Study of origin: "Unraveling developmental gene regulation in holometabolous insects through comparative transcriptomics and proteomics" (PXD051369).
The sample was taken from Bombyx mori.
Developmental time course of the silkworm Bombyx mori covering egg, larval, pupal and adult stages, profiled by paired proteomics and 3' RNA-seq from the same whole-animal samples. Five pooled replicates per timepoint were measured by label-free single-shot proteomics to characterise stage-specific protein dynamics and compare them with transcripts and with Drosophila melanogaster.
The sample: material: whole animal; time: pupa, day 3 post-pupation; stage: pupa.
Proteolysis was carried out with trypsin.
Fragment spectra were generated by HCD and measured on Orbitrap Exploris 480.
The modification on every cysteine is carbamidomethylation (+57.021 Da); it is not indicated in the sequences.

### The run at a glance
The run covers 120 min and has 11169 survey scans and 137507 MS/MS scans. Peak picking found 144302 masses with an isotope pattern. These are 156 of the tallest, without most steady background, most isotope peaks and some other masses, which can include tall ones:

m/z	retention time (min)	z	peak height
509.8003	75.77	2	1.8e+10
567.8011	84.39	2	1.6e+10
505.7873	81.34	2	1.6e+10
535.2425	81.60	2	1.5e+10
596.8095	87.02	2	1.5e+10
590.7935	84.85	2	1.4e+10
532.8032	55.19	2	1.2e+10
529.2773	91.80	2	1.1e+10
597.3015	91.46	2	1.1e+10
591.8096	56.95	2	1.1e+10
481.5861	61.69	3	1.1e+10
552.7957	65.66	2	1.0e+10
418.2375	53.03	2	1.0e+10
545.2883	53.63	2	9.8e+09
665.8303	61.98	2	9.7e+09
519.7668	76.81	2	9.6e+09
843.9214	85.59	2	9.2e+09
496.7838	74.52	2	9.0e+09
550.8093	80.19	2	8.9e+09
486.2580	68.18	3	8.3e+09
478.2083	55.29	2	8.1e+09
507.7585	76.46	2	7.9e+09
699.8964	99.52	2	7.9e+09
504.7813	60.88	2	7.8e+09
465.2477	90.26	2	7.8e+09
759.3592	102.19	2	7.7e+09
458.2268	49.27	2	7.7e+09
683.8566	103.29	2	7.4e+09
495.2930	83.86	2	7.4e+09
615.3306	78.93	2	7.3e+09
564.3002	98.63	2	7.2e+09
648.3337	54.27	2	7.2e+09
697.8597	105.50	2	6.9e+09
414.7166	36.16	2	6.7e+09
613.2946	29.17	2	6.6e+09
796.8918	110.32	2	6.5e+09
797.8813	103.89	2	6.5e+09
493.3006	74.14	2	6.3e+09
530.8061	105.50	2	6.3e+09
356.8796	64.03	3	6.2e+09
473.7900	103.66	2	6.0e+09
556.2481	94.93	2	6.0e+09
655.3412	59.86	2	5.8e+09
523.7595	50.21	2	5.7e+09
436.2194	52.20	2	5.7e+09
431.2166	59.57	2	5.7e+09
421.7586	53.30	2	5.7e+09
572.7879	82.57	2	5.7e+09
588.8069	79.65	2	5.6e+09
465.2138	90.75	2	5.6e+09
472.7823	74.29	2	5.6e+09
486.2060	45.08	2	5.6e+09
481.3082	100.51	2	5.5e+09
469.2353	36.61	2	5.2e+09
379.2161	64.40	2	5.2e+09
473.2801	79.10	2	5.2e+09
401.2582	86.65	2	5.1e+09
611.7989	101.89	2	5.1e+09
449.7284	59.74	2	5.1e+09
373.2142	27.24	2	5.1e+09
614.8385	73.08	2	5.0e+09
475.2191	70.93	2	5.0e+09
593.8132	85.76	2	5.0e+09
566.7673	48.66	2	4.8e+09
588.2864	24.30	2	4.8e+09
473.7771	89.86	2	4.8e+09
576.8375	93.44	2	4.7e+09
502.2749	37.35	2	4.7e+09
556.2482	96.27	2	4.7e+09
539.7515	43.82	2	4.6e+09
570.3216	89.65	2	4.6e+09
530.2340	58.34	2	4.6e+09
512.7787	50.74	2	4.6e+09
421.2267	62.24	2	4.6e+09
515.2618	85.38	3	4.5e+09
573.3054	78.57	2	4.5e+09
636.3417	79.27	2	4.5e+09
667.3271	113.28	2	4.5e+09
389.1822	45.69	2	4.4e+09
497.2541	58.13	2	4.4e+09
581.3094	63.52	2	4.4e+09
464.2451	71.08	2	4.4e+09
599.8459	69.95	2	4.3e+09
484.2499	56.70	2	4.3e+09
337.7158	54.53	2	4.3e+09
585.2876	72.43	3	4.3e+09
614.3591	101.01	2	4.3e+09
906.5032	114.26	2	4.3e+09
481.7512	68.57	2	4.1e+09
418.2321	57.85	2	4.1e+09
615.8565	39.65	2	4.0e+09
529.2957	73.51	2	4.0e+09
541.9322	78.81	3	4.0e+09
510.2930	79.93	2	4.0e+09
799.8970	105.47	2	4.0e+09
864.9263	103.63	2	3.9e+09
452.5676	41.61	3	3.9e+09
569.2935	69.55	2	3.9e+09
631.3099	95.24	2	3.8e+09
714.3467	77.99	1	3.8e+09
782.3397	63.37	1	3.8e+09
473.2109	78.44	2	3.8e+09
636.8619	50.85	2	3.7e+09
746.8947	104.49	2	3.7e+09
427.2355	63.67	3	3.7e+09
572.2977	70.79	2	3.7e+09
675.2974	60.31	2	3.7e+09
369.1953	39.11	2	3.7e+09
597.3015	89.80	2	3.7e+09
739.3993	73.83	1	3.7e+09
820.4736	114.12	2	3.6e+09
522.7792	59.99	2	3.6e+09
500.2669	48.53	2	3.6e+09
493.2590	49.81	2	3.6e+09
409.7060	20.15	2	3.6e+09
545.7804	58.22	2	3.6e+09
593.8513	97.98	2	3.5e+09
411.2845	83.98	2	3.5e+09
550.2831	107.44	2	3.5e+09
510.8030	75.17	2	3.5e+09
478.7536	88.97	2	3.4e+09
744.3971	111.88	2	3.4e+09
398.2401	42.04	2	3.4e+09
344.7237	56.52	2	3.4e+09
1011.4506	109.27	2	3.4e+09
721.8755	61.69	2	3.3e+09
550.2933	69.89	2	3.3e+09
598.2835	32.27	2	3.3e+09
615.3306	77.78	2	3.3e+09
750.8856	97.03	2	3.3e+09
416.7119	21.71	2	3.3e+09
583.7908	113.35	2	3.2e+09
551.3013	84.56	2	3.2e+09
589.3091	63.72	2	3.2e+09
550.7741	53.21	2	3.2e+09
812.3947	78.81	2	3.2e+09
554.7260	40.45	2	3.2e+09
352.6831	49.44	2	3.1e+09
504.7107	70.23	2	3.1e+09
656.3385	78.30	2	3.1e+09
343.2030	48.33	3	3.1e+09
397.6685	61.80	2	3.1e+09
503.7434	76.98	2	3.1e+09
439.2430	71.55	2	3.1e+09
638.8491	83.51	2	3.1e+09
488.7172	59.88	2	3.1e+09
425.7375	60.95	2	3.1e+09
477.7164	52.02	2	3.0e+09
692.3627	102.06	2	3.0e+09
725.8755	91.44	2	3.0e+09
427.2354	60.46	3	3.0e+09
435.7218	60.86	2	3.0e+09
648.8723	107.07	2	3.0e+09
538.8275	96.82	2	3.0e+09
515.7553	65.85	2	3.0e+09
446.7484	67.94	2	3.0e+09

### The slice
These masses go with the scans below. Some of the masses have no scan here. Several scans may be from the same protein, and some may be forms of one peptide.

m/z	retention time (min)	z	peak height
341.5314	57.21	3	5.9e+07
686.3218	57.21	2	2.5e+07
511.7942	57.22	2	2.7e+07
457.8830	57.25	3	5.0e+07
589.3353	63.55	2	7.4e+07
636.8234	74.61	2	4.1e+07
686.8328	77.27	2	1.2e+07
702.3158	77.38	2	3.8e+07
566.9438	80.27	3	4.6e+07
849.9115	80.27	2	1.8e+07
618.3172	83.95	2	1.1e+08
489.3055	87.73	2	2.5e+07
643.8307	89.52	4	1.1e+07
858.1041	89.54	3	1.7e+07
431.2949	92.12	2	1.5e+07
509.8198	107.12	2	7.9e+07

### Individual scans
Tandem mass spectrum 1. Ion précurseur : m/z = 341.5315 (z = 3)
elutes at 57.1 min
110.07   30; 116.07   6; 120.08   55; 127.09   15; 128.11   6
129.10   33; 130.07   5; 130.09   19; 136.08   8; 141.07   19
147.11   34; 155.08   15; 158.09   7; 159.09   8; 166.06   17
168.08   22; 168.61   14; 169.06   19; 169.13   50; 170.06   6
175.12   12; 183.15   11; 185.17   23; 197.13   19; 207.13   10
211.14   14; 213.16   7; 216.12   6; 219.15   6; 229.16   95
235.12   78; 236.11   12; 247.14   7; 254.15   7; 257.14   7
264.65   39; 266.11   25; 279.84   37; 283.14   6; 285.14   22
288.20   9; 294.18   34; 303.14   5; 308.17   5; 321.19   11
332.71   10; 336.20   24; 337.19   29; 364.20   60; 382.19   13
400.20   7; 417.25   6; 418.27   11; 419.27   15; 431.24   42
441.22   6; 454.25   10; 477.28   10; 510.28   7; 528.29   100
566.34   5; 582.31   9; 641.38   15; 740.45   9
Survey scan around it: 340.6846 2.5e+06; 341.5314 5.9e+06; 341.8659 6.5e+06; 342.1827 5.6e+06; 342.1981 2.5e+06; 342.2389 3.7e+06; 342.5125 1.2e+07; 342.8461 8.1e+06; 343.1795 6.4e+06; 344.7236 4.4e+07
Possible sequences:
1. QGPVLPHFK, confident, 99%
Marked peaks: y4 (528.29); int PH (235.12); b4-H2O (364.20); F immonium (120.08); int PV-CO (169.13); y3 (431.24); y4^2 (264.65); y7^3 (279.84); y1 (147.11); y2 (294.18); y1-H2O (129.10); H immonium (110.07); b3-NH3 (266.11); int VL-CO (185.17); b2-H2O (168.08); int HF (285.14); y1-NH3 (130.09); b2-NH3 (169.06); int PV (197.13); y5 (641.38); int GP (155.08); int GP-CO (127.09); int LP (211.14); int PHF (382.19); int LP-CO (183.15); y5^2 (321.19); b5-H2O (477.28); int PH-CO (207.13); y6 (740.45); y4-H2O (510.28); int GPV (254.15); int HF-CO (257.14); int VL (213.16); a2 (158.09); y3^2 (216.12); b3 (283.14)

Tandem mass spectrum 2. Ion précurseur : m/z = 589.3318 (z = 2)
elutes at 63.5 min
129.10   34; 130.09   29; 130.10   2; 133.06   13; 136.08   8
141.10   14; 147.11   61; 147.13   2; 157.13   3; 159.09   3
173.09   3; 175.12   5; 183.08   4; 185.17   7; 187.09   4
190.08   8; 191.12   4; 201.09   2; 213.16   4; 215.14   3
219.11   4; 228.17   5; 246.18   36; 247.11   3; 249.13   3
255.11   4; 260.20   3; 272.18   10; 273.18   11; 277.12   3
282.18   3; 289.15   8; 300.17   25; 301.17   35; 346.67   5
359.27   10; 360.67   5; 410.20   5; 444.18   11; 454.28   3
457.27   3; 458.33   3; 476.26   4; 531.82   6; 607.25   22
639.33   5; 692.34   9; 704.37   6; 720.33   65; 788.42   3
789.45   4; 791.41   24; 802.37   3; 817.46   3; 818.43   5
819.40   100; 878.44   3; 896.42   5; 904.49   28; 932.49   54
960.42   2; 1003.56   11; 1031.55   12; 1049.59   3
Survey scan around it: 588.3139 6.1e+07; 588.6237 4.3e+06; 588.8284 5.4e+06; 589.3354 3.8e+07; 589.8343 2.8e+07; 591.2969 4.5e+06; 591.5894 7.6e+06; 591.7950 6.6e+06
Possible sequences:
1. DRGDYIVIVK, confident, 99%
Marked peaks: b7 (819.40); b6 (720.33); y1 (147.11); b8 (932.49); y2 (246.18); y1-H2O (129.10); y1-NH3 (130.09); a8 (904.49); a7 (791.41); b5 (607.25); b9 (1031.55); b4 (444.18); a9 (1003.56); y3 (359.27); a6 (692.34); Y immonium (136.08); int IV-CO (185.17); y9^2 (531.82); y2-H2O (228.17); b7^2 (410.20); b6^2 (360.67); int IV (213.16); b2-NH3 (255.11); y4 (458.33); b7-NH3 (802.37)

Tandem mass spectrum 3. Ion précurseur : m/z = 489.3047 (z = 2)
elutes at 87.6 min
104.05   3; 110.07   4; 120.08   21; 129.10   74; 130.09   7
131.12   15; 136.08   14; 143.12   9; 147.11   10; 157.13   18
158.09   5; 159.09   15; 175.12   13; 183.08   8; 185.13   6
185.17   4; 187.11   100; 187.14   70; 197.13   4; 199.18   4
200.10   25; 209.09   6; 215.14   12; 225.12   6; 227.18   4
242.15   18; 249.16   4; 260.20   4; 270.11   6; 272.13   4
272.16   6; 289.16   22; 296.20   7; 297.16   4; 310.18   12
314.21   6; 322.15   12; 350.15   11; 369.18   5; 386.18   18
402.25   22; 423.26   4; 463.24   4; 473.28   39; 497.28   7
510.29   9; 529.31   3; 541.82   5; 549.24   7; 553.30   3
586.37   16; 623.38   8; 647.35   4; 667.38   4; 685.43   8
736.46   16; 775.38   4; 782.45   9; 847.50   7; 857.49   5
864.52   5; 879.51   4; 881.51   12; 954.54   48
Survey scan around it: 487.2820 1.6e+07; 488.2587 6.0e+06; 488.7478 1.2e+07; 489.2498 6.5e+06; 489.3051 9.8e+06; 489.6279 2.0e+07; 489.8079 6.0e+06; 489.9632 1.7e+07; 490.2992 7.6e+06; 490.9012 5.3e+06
Possible sequences:
1. IQILSLYK, probable, 90%
Marked peaks: y1-H2O (129.10); b2 (242.15); y6 (736.46); Y immonium (136.08); y2 (310.18); y1 (147.11); y4 (510.29); y5 (623.38); y7-NH3 (847.50); y1-NH3 (130.09); b2-NH3 (225.12); y7 (864.52); y3 (423.26)

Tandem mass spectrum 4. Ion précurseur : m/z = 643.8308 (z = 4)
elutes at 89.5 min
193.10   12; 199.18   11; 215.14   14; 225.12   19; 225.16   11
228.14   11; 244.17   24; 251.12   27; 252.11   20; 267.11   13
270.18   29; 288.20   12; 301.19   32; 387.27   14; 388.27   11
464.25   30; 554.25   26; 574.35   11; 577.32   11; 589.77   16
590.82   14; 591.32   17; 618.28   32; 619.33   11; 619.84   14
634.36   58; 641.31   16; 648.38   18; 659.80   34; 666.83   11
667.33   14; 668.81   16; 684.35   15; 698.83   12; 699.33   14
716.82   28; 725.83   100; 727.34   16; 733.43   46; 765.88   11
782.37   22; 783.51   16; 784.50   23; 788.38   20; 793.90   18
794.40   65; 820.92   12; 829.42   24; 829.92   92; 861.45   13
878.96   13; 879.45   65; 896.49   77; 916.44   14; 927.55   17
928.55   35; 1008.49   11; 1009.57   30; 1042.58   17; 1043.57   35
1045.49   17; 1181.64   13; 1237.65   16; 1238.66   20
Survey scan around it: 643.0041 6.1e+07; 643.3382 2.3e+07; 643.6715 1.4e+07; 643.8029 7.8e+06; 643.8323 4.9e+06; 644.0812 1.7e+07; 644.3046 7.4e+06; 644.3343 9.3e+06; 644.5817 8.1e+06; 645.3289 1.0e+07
Possible sequences:
1. HNQFTVHAGDAGTNILYVGIYGPK, confident, 99%
Marked peaks: b14^2 (725.83); b16-H2O^2 (829.92); y8 (896.49); y6 (634.36); y7 (733.43); b13-H2O^2 (659.80); b12^2 (618.28); y3 (301.19); y4 (464.25); y9 (1009.57); b14-H2O^2 (716.82); b10^2 (554.25); y2 (244.17); b15^2 (782.37); b2 (252.11); b11^2 (589.77); b13^2 (668.81); int NI (228.14)
Looks chimeric with: AVVAGYEGHDGSPLWVIR (3+, m/z 642.67): b3 (270.18); y2 (288.20); y3 (387.27); y8 (927.55); y9 (1042.58)

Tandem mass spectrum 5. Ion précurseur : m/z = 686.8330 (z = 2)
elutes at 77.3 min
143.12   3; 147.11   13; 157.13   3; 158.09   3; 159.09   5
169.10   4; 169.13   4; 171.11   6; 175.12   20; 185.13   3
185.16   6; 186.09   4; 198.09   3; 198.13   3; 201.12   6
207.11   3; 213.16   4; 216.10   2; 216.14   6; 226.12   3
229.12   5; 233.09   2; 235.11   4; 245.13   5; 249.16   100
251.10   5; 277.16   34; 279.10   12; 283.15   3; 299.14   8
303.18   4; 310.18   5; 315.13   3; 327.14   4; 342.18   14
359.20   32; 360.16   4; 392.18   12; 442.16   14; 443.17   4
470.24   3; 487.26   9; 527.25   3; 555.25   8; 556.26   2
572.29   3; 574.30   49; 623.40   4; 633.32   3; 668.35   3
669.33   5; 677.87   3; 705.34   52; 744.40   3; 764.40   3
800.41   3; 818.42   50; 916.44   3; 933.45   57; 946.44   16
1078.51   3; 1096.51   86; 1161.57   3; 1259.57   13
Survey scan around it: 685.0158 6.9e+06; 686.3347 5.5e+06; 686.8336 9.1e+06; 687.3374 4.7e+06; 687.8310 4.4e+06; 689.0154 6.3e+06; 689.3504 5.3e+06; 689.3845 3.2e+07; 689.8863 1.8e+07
Possible sequences:
1. LYYDLMSQPSR, confident, 99%
Marked peaks: a2 (249.16); y9 (1096.51); y8 (933.45); y6 (705.34); y7 (818.42); y5 (574.30); b2 (277.16); y3 (359.20); y1 (175.12); int YYD (442.16); y3-NH3 (342.18); y10 (1259.57); int YD (279.10); int YDL (392.18); y4 (487.26); int YY-CO (299.14); b4 (555.25); int DL-CO (201.12); int YD-CO (251.10); int LM (245.13); int DL (229.12); int YY (327.14); int DLM (360.16); int QP-CO (198.13); y7-H2O (800.41); a4 (527.25); y1-NH3 (158.09); int QP (226.12); int SQ-H2O (198.09); y4-NH3 (470.24); int SQ (216.10)

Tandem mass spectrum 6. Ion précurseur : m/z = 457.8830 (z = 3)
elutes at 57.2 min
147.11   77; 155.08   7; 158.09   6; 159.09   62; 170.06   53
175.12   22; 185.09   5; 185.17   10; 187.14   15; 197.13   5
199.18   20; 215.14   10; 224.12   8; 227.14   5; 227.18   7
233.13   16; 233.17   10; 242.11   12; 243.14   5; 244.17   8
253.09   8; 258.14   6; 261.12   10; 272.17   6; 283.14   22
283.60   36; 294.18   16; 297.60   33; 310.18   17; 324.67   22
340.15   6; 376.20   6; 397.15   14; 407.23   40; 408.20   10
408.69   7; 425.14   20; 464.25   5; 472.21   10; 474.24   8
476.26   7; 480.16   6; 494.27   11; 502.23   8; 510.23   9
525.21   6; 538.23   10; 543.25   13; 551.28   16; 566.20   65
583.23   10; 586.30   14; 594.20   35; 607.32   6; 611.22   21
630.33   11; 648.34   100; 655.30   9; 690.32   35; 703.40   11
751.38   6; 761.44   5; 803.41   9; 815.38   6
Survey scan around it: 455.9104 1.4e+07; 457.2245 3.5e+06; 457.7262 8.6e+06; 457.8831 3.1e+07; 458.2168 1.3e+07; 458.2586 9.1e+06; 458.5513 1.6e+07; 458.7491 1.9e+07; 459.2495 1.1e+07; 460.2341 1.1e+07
Possible sequences:
1. WGDDHIPGSPYK, confident, 99%
Marked peaks: y6 (648.34); y1 (147.11); W immonium (159.09); y3 (407.23); y6^2 (324.67); b5 (611.22); int GDDH (425.14); y2 (310.18); y5 (551.28); int PGS (242.11); y6-H2O (630.33); a5 (583.23); int PGSPY (502.23); y4-H2O (476.26)

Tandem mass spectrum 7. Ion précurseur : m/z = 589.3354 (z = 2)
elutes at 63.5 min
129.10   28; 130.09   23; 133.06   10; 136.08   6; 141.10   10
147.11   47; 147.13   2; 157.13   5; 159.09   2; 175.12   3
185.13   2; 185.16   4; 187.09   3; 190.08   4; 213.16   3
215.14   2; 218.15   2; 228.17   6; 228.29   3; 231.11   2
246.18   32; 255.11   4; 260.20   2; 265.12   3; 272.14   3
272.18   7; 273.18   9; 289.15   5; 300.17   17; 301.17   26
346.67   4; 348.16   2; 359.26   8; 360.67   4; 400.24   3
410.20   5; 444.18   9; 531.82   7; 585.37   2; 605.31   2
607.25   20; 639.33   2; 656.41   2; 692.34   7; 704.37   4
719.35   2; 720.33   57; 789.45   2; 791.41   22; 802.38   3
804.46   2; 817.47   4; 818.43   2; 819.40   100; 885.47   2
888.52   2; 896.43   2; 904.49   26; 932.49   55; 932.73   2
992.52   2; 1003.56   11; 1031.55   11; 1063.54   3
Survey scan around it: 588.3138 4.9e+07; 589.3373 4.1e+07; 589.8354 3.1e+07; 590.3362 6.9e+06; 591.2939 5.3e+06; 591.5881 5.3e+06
The same precursor as scan 2 and at about the same time. Shared peaks include scan 2's b7, b7^2, b8, b9, y1, y2, y3 and y9^2.
Possible sequences:
1. DRGDYIVIVK, confident, 99%
Marked peaks: b7 (819.40); b6 (720.33); b8 (932.49); y1 (147.11); y2 (246.18); y1-H2O (129.10); a8 (904.49); y1-NH3 (130.09); a7 (791.41); b5 (607.25); b9 (1031.55); a9 (1003.56); b4 (444.18); y3 (359.26); a6 (692.34); y9^2 (531.82); Y immonium (136.08); y2-H2O (228.17); b7^2 (410.20); int IV-CO (185.16); b6^2 (360.67); b2-NH3 (255.11); b7-NH3 (802.38); int IV (213.16); b2 (272.14); y8-H2O (888.52)

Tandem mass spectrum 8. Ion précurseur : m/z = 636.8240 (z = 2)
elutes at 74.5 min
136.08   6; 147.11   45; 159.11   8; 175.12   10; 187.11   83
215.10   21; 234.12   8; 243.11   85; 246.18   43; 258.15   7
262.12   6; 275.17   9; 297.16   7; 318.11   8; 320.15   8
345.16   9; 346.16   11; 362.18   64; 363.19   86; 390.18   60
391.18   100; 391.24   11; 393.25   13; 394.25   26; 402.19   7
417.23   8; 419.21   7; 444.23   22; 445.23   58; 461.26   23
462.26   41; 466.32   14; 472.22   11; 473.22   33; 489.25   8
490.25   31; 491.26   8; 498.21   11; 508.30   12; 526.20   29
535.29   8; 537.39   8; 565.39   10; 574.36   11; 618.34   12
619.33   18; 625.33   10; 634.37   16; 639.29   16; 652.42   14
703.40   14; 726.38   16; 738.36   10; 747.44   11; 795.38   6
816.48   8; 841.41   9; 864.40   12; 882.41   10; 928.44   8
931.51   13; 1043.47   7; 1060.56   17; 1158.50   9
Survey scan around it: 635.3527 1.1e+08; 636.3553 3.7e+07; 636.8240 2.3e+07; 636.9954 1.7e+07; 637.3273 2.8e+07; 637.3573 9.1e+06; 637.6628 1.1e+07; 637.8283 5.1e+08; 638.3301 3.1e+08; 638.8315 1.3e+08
Possible sequences:
1. YN[Ammonia-loss]GAHIVGSPFK, unlikely, 35%
2. something unlisted, likely, 65%
Marked peaks: y1 (147.11); b5 (526.20); b6 (639.29); b9-H2O (864.40); a5 (498.21); y7 (747.44); y3 (391.24); b9 (882.41); b7 (738.36); b3 (318.11); y5 (535.29); b6^2 (320.15); Y immonium (136.08); b8 (795.38)

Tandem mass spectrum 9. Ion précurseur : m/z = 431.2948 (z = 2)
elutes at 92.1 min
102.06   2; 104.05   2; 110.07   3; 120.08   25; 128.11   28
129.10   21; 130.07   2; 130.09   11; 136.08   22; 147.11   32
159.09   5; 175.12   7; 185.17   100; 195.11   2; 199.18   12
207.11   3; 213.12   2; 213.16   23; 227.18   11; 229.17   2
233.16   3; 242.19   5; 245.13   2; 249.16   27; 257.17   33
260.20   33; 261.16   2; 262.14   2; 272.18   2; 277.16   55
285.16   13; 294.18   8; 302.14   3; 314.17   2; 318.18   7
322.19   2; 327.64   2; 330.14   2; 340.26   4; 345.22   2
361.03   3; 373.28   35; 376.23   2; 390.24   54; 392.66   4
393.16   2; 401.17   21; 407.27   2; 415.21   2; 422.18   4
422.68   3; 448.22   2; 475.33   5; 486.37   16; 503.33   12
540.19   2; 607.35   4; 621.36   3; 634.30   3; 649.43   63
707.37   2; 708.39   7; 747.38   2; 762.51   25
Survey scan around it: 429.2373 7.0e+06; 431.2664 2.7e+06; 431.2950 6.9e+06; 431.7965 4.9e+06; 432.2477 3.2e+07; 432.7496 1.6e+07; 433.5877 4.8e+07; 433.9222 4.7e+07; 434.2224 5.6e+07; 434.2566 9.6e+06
Possible sequences:
1. VLYILLK, likely, 80%
2. VIYLLIK, unlikely, 10%
I/L variants: identical fragment masses.
Marked peaks, assuming the first: a2 (185.17); y5 (649.43); int LY (277.16); int LYI (390.24); y3 (373.28); y2 (260.20); y1 (147.11); int LY-CO (249.16); y6 (762.51); b2 (213.16); Y immonium (136.08); y1-H2O (129.10); y4 (486.37); int IL-CO (199.18); int LYIL (503.33); y1-NH3 (130.09); int IL (227.18); y2-H2O (242.19); int ILL (340.26); b3 (376.23)

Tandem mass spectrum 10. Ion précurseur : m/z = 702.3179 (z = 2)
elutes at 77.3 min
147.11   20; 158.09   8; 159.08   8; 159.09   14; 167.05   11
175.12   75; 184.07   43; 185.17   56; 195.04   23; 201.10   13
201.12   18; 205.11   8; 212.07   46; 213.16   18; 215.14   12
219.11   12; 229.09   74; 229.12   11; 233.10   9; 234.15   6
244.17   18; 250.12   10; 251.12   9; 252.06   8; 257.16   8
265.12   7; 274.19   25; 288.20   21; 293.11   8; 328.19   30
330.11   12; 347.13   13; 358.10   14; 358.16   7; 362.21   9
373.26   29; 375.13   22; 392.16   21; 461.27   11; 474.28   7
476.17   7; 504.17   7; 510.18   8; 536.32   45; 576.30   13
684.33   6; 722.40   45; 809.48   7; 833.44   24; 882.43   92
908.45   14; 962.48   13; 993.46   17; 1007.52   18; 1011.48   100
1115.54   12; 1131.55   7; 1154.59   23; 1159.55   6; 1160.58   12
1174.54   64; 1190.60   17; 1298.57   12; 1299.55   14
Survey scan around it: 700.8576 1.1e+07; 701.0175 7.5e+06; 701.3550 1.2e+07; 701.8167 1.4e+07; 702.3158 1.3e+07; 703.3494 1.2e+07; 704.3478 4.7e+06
Possible sequences:
1. NNYECWYVVR isolated at M+1, confident, 99%
Marked peaks: y7 (1011.48); y6 (882.43); y1 (175.12); b2 (229.09); y8 (1174.54); b2-NH3 (212.07); y5 (722.40); y4 (536.32); y3 (373.26); y2 (274.19); b3-NH3 (375.13); b3 (392.16); y7-H2O (993.46); W immonium (159.09); a2 (201.10); int YVV (362.21); y1-NH3 (158.09); y2-NH3 (257.16); int CWY (510.18); int YE (293.11); b4-NH3 (504.17); int YE-CO (265.12)

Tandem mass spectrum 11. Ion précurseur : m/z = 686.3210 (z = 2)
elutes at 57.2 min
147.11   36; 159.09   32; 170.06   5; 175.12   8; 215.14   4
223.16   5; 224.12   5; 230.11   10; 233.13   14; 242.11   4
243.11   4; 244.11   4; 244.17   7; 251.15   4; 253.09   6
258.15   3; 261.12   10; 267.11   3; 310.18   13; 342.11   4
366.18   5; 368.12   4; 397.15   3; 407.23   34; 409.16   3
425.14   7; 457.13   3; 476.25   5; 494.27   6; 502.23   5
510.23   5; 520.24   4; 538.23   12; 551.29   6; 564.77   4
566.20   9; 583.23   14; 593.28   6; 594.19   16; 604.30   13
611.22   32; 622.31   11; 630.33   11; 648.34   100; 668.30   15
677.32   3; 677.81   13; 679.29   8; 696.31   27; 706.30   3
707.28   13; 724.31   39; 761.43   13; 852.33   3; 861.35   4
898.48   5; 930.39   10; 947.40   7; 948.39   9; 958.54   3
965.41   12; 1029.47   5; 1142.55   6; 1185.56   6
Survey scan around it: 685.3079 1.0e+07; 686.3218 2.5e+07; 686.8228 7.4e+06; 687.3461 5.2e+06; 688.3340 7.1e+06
The same neutral mass as scan 6, in a different charge state and at about the same time. The peaks in common include that scan's b5, y1, y2, y3, y5 and y6.
Possible sequences:
1. WGDDHIPGSPYK, confident, 99%
Marked peaks: y6 (648.34); b6 (724.31); y1 (147.11); y3 (407.23); b5 (611.22); W immonium (159.09); a6 (696.31); a5 (583.23); int PY-CO (233.13); y2 (310.18); parent-NH3^2 (677.81); y7 (761.43); b9 (965.41); y6-H2O (630.33); int PY (261.12); int GDDH (425.14); b9-H2O (947.40); int DH (253.09); y11^2 (593.28); y5 (551.29); y4 (494.27); y11 (1185.56); int PGSPY (502.23); int DHI (366.18); int HI-CO (223.16); y8 (898.48); y4-H2O (476.25); int HI (251.15); int PGS (242.11); b2 (244.11); int DDH (368.12); y10^2 (564.77); b6-H2O (706.30); parent-H2O^2 (677.32)

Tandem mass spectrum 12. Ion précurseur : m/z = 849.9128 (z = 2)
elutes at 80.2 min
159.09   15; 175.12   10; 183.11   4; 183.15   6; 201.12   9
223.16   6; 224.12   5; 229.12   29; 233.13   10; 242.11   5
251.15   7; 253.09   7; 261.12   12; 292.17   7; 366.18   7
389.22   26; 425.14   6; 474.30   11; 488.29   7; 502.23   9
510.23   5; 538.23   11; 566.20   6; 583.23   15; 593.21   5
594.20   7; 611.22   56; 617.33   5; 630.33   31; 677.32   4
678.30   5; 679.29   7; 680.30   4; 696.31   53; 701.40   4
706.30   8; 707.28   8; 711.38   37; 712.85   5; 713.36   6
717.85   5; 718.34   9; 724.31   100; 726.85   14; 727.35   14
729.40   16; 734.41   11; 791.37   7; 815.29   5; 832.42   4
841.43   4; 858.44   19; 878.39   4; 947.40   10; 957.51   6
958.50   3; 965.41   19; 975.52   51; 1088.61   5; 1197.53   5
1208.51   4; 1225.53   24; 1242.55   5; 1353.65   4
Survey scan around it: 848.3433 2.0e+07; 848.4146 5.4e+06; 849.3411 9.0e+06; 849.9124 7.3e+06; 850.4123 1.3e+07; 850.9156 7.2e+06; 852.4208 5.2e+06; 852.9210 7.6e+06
Compared with scan 11, this peptide measures about 327.18 Da heavier. Recurring here: scan 11's b5, b6 and b9. Moved by the same mass: scan 11's y1 to 474.30 (y4 here), y3 to 734.41 (y6 here), y6 to 975.52 (y9 here), y7 to 1088.61 (y10 here).
Possible sequences:
1. WGDDHIPGSPYKVEV, confident, 99%
Marked peaks: b6 (724.31); b5 (611.22); a6 (696.31); y9 (975.52); int PGSPYK (630.33); y2-H2O (229.12); int PYK (389.22); b11 (1225.53); b9 (965.41); a5 (583.23); W immonium (159.09); b13^2+i (727.35); b13^2 (726.85); int PY (261.12); y4 (474.30); y6 (734.41); int PY-CO (233.13); b9-H2O (947.40); int PGSPY (502.23); b13-NH3^2 (718.34); b6-H2O (706.30); b14^2 (791.37); int YK (292.17); int DH (253.09); int PYKV (488.29); int DHI (366.18); int HI (251.15); int HI-CO (223.16); int GDDH (425.14); y9-H2O (957.51); b13-H2O^2 (717.85); y10 (1088.61); int PYKVE (617.33); b5-H2O (593.21); int PGS (242.11); a11 (1197.53); b8 (878.39); b12^2 (677.32); y9-NH3 (958.50)

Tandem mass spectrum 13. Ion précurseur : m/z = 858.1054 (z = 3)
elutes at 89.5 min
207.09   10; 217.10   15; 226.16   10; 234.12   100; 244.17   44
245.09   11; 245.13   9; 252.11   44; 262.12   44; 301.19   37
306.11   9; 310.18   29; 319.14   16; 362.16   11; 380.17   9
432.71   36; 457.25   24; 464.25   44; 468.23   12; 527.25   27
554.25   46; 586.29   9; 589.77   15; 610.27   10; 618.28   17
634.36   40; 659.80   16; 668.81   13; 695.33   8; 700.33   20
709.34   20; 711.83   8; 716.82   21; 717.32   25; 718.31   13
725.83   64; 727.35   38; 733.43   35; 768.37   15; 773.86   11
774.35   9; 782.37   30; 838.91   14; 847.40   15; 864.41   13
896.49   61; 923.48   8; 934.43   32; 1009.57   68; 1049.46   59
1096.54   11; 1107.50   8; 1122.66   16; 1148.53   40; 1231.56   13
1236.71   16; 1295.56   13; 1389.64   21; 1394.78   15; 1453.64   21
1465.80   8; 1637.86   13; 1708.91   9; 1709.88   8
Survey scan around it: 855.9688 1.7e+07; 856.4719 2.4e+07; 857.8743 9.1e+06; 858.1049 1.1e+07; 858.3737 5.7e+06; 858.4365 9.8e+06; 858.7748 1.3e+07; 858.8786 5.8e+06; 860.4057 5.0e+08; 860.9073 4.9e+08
The same neutral mass as scan 4, at another charge and at about the same time. Recurring here: scan 4's b15^2, y2, y3, y4, y6, y7, y8 and y9.
Possible sequences:
1. HNQFTVHAGDAGTNILYVGIYGPK, confident, 99%
Marked peaks: y9 (1009.57); b14^2 (725.83); y8 (896.49); b10^2 (554.25); y2 (244.17); b2 (252.11); y4 (464.25); y6 (634.36); b6 (727.35); y3 (301.19); b7^2 (432.71); y7 (733.43); b15^2 (782.37); b14-NH3^2 (717.32); b14-H2O^2 (716.82); b6-H2O (709.34); b12^2 (618.28); b13-H2O^2 (659.80); y10 (1122.66); y11 (1236.71); b11^2 (589.77); y13 (1394.78); b16^2 (838.91); b13^2 (668.81); y16 (1637.86); b7 (864.41); b8^2 (468.23); b3-H2O (362.16); b15-NH3^2 (773.86); b5-H2O (610.27); y2-H2O (226.16); y17 (1708.91); b3 (380.17); b10 (1107.50); y14 (1465.80); y18^2 (923.48)

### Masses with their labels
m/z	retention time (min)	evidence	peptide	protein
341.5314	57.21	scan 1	QGPVLPHFK	Filamin-A (A0A8R2R4G3)
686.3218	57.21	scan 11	WGDDHIPGSPYK	Filamin-A (A0A8R2R4G3)
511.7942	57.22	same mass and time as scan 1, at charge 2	QGPVLPHFK	Filamin-A (A0A8R2R4G3)
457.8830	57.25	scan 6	WGDDHIPGSPYK	Filamin-A (A0A8R2R4G3)
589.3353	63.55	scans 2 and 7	DRGDYIVIVK	Filamin-A (A0A8R2R4G3)
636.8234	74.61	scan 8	YN[Ammonia-loss]GAHIVGSPFK (only a guess)	Filamin-A (A0A8R2R4G3), if the peptide is right
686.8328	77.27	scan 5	LYYDLMSQPSR	Glutathione S-transferase 8 (B0LB14)
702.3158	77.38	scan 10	NNYECWYVVR isolated at M+1	Filamin-A (A0A8R2R4G3)
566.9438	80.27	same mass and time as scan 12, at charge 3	WGDDHIPGSPYKVEV	Filamin-A (A0A8R2R4G3)
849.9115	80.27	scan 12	WGDDHIPGSPYKVEV	Filamin-A (A0A8R2R4G3)
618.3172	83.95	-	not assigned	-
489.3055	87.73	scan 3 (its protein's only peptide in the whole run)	IQILSLYK	Complex 1 LYR protein domain-containing protein (A0A8R2AHF0) (rests on one peptide)
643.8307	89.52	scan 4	HNQFTVHAGDAGTNILYVGIYGPK	Filamin-A (A0A8R2R4G3)
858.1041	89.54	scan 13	HNQFTVHAGDAGTNILYVGIYGPK	Filamin-A (A0A8R2R4G3)
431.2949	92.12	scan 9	VLYILLK (I or L uncertain)	Glutathione S-transferase 8 (B0LB14)
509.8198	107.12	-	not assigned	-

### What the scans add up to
- Scans 1, 2, 4, 6, 7, 10, 11, 12 and 13: 6 peptides of Filamin-A (A0A8R2R4G3). These scans cover residues 823-831, 852-875 and 889-923 of its 923 residues. Scan 8 may belong here too.
- Scans 5 and 9: 2 peptides of Glutathione S-transferase 8 (100141443, B0LB14). These scans cover residues 5-22 of its 229 residues.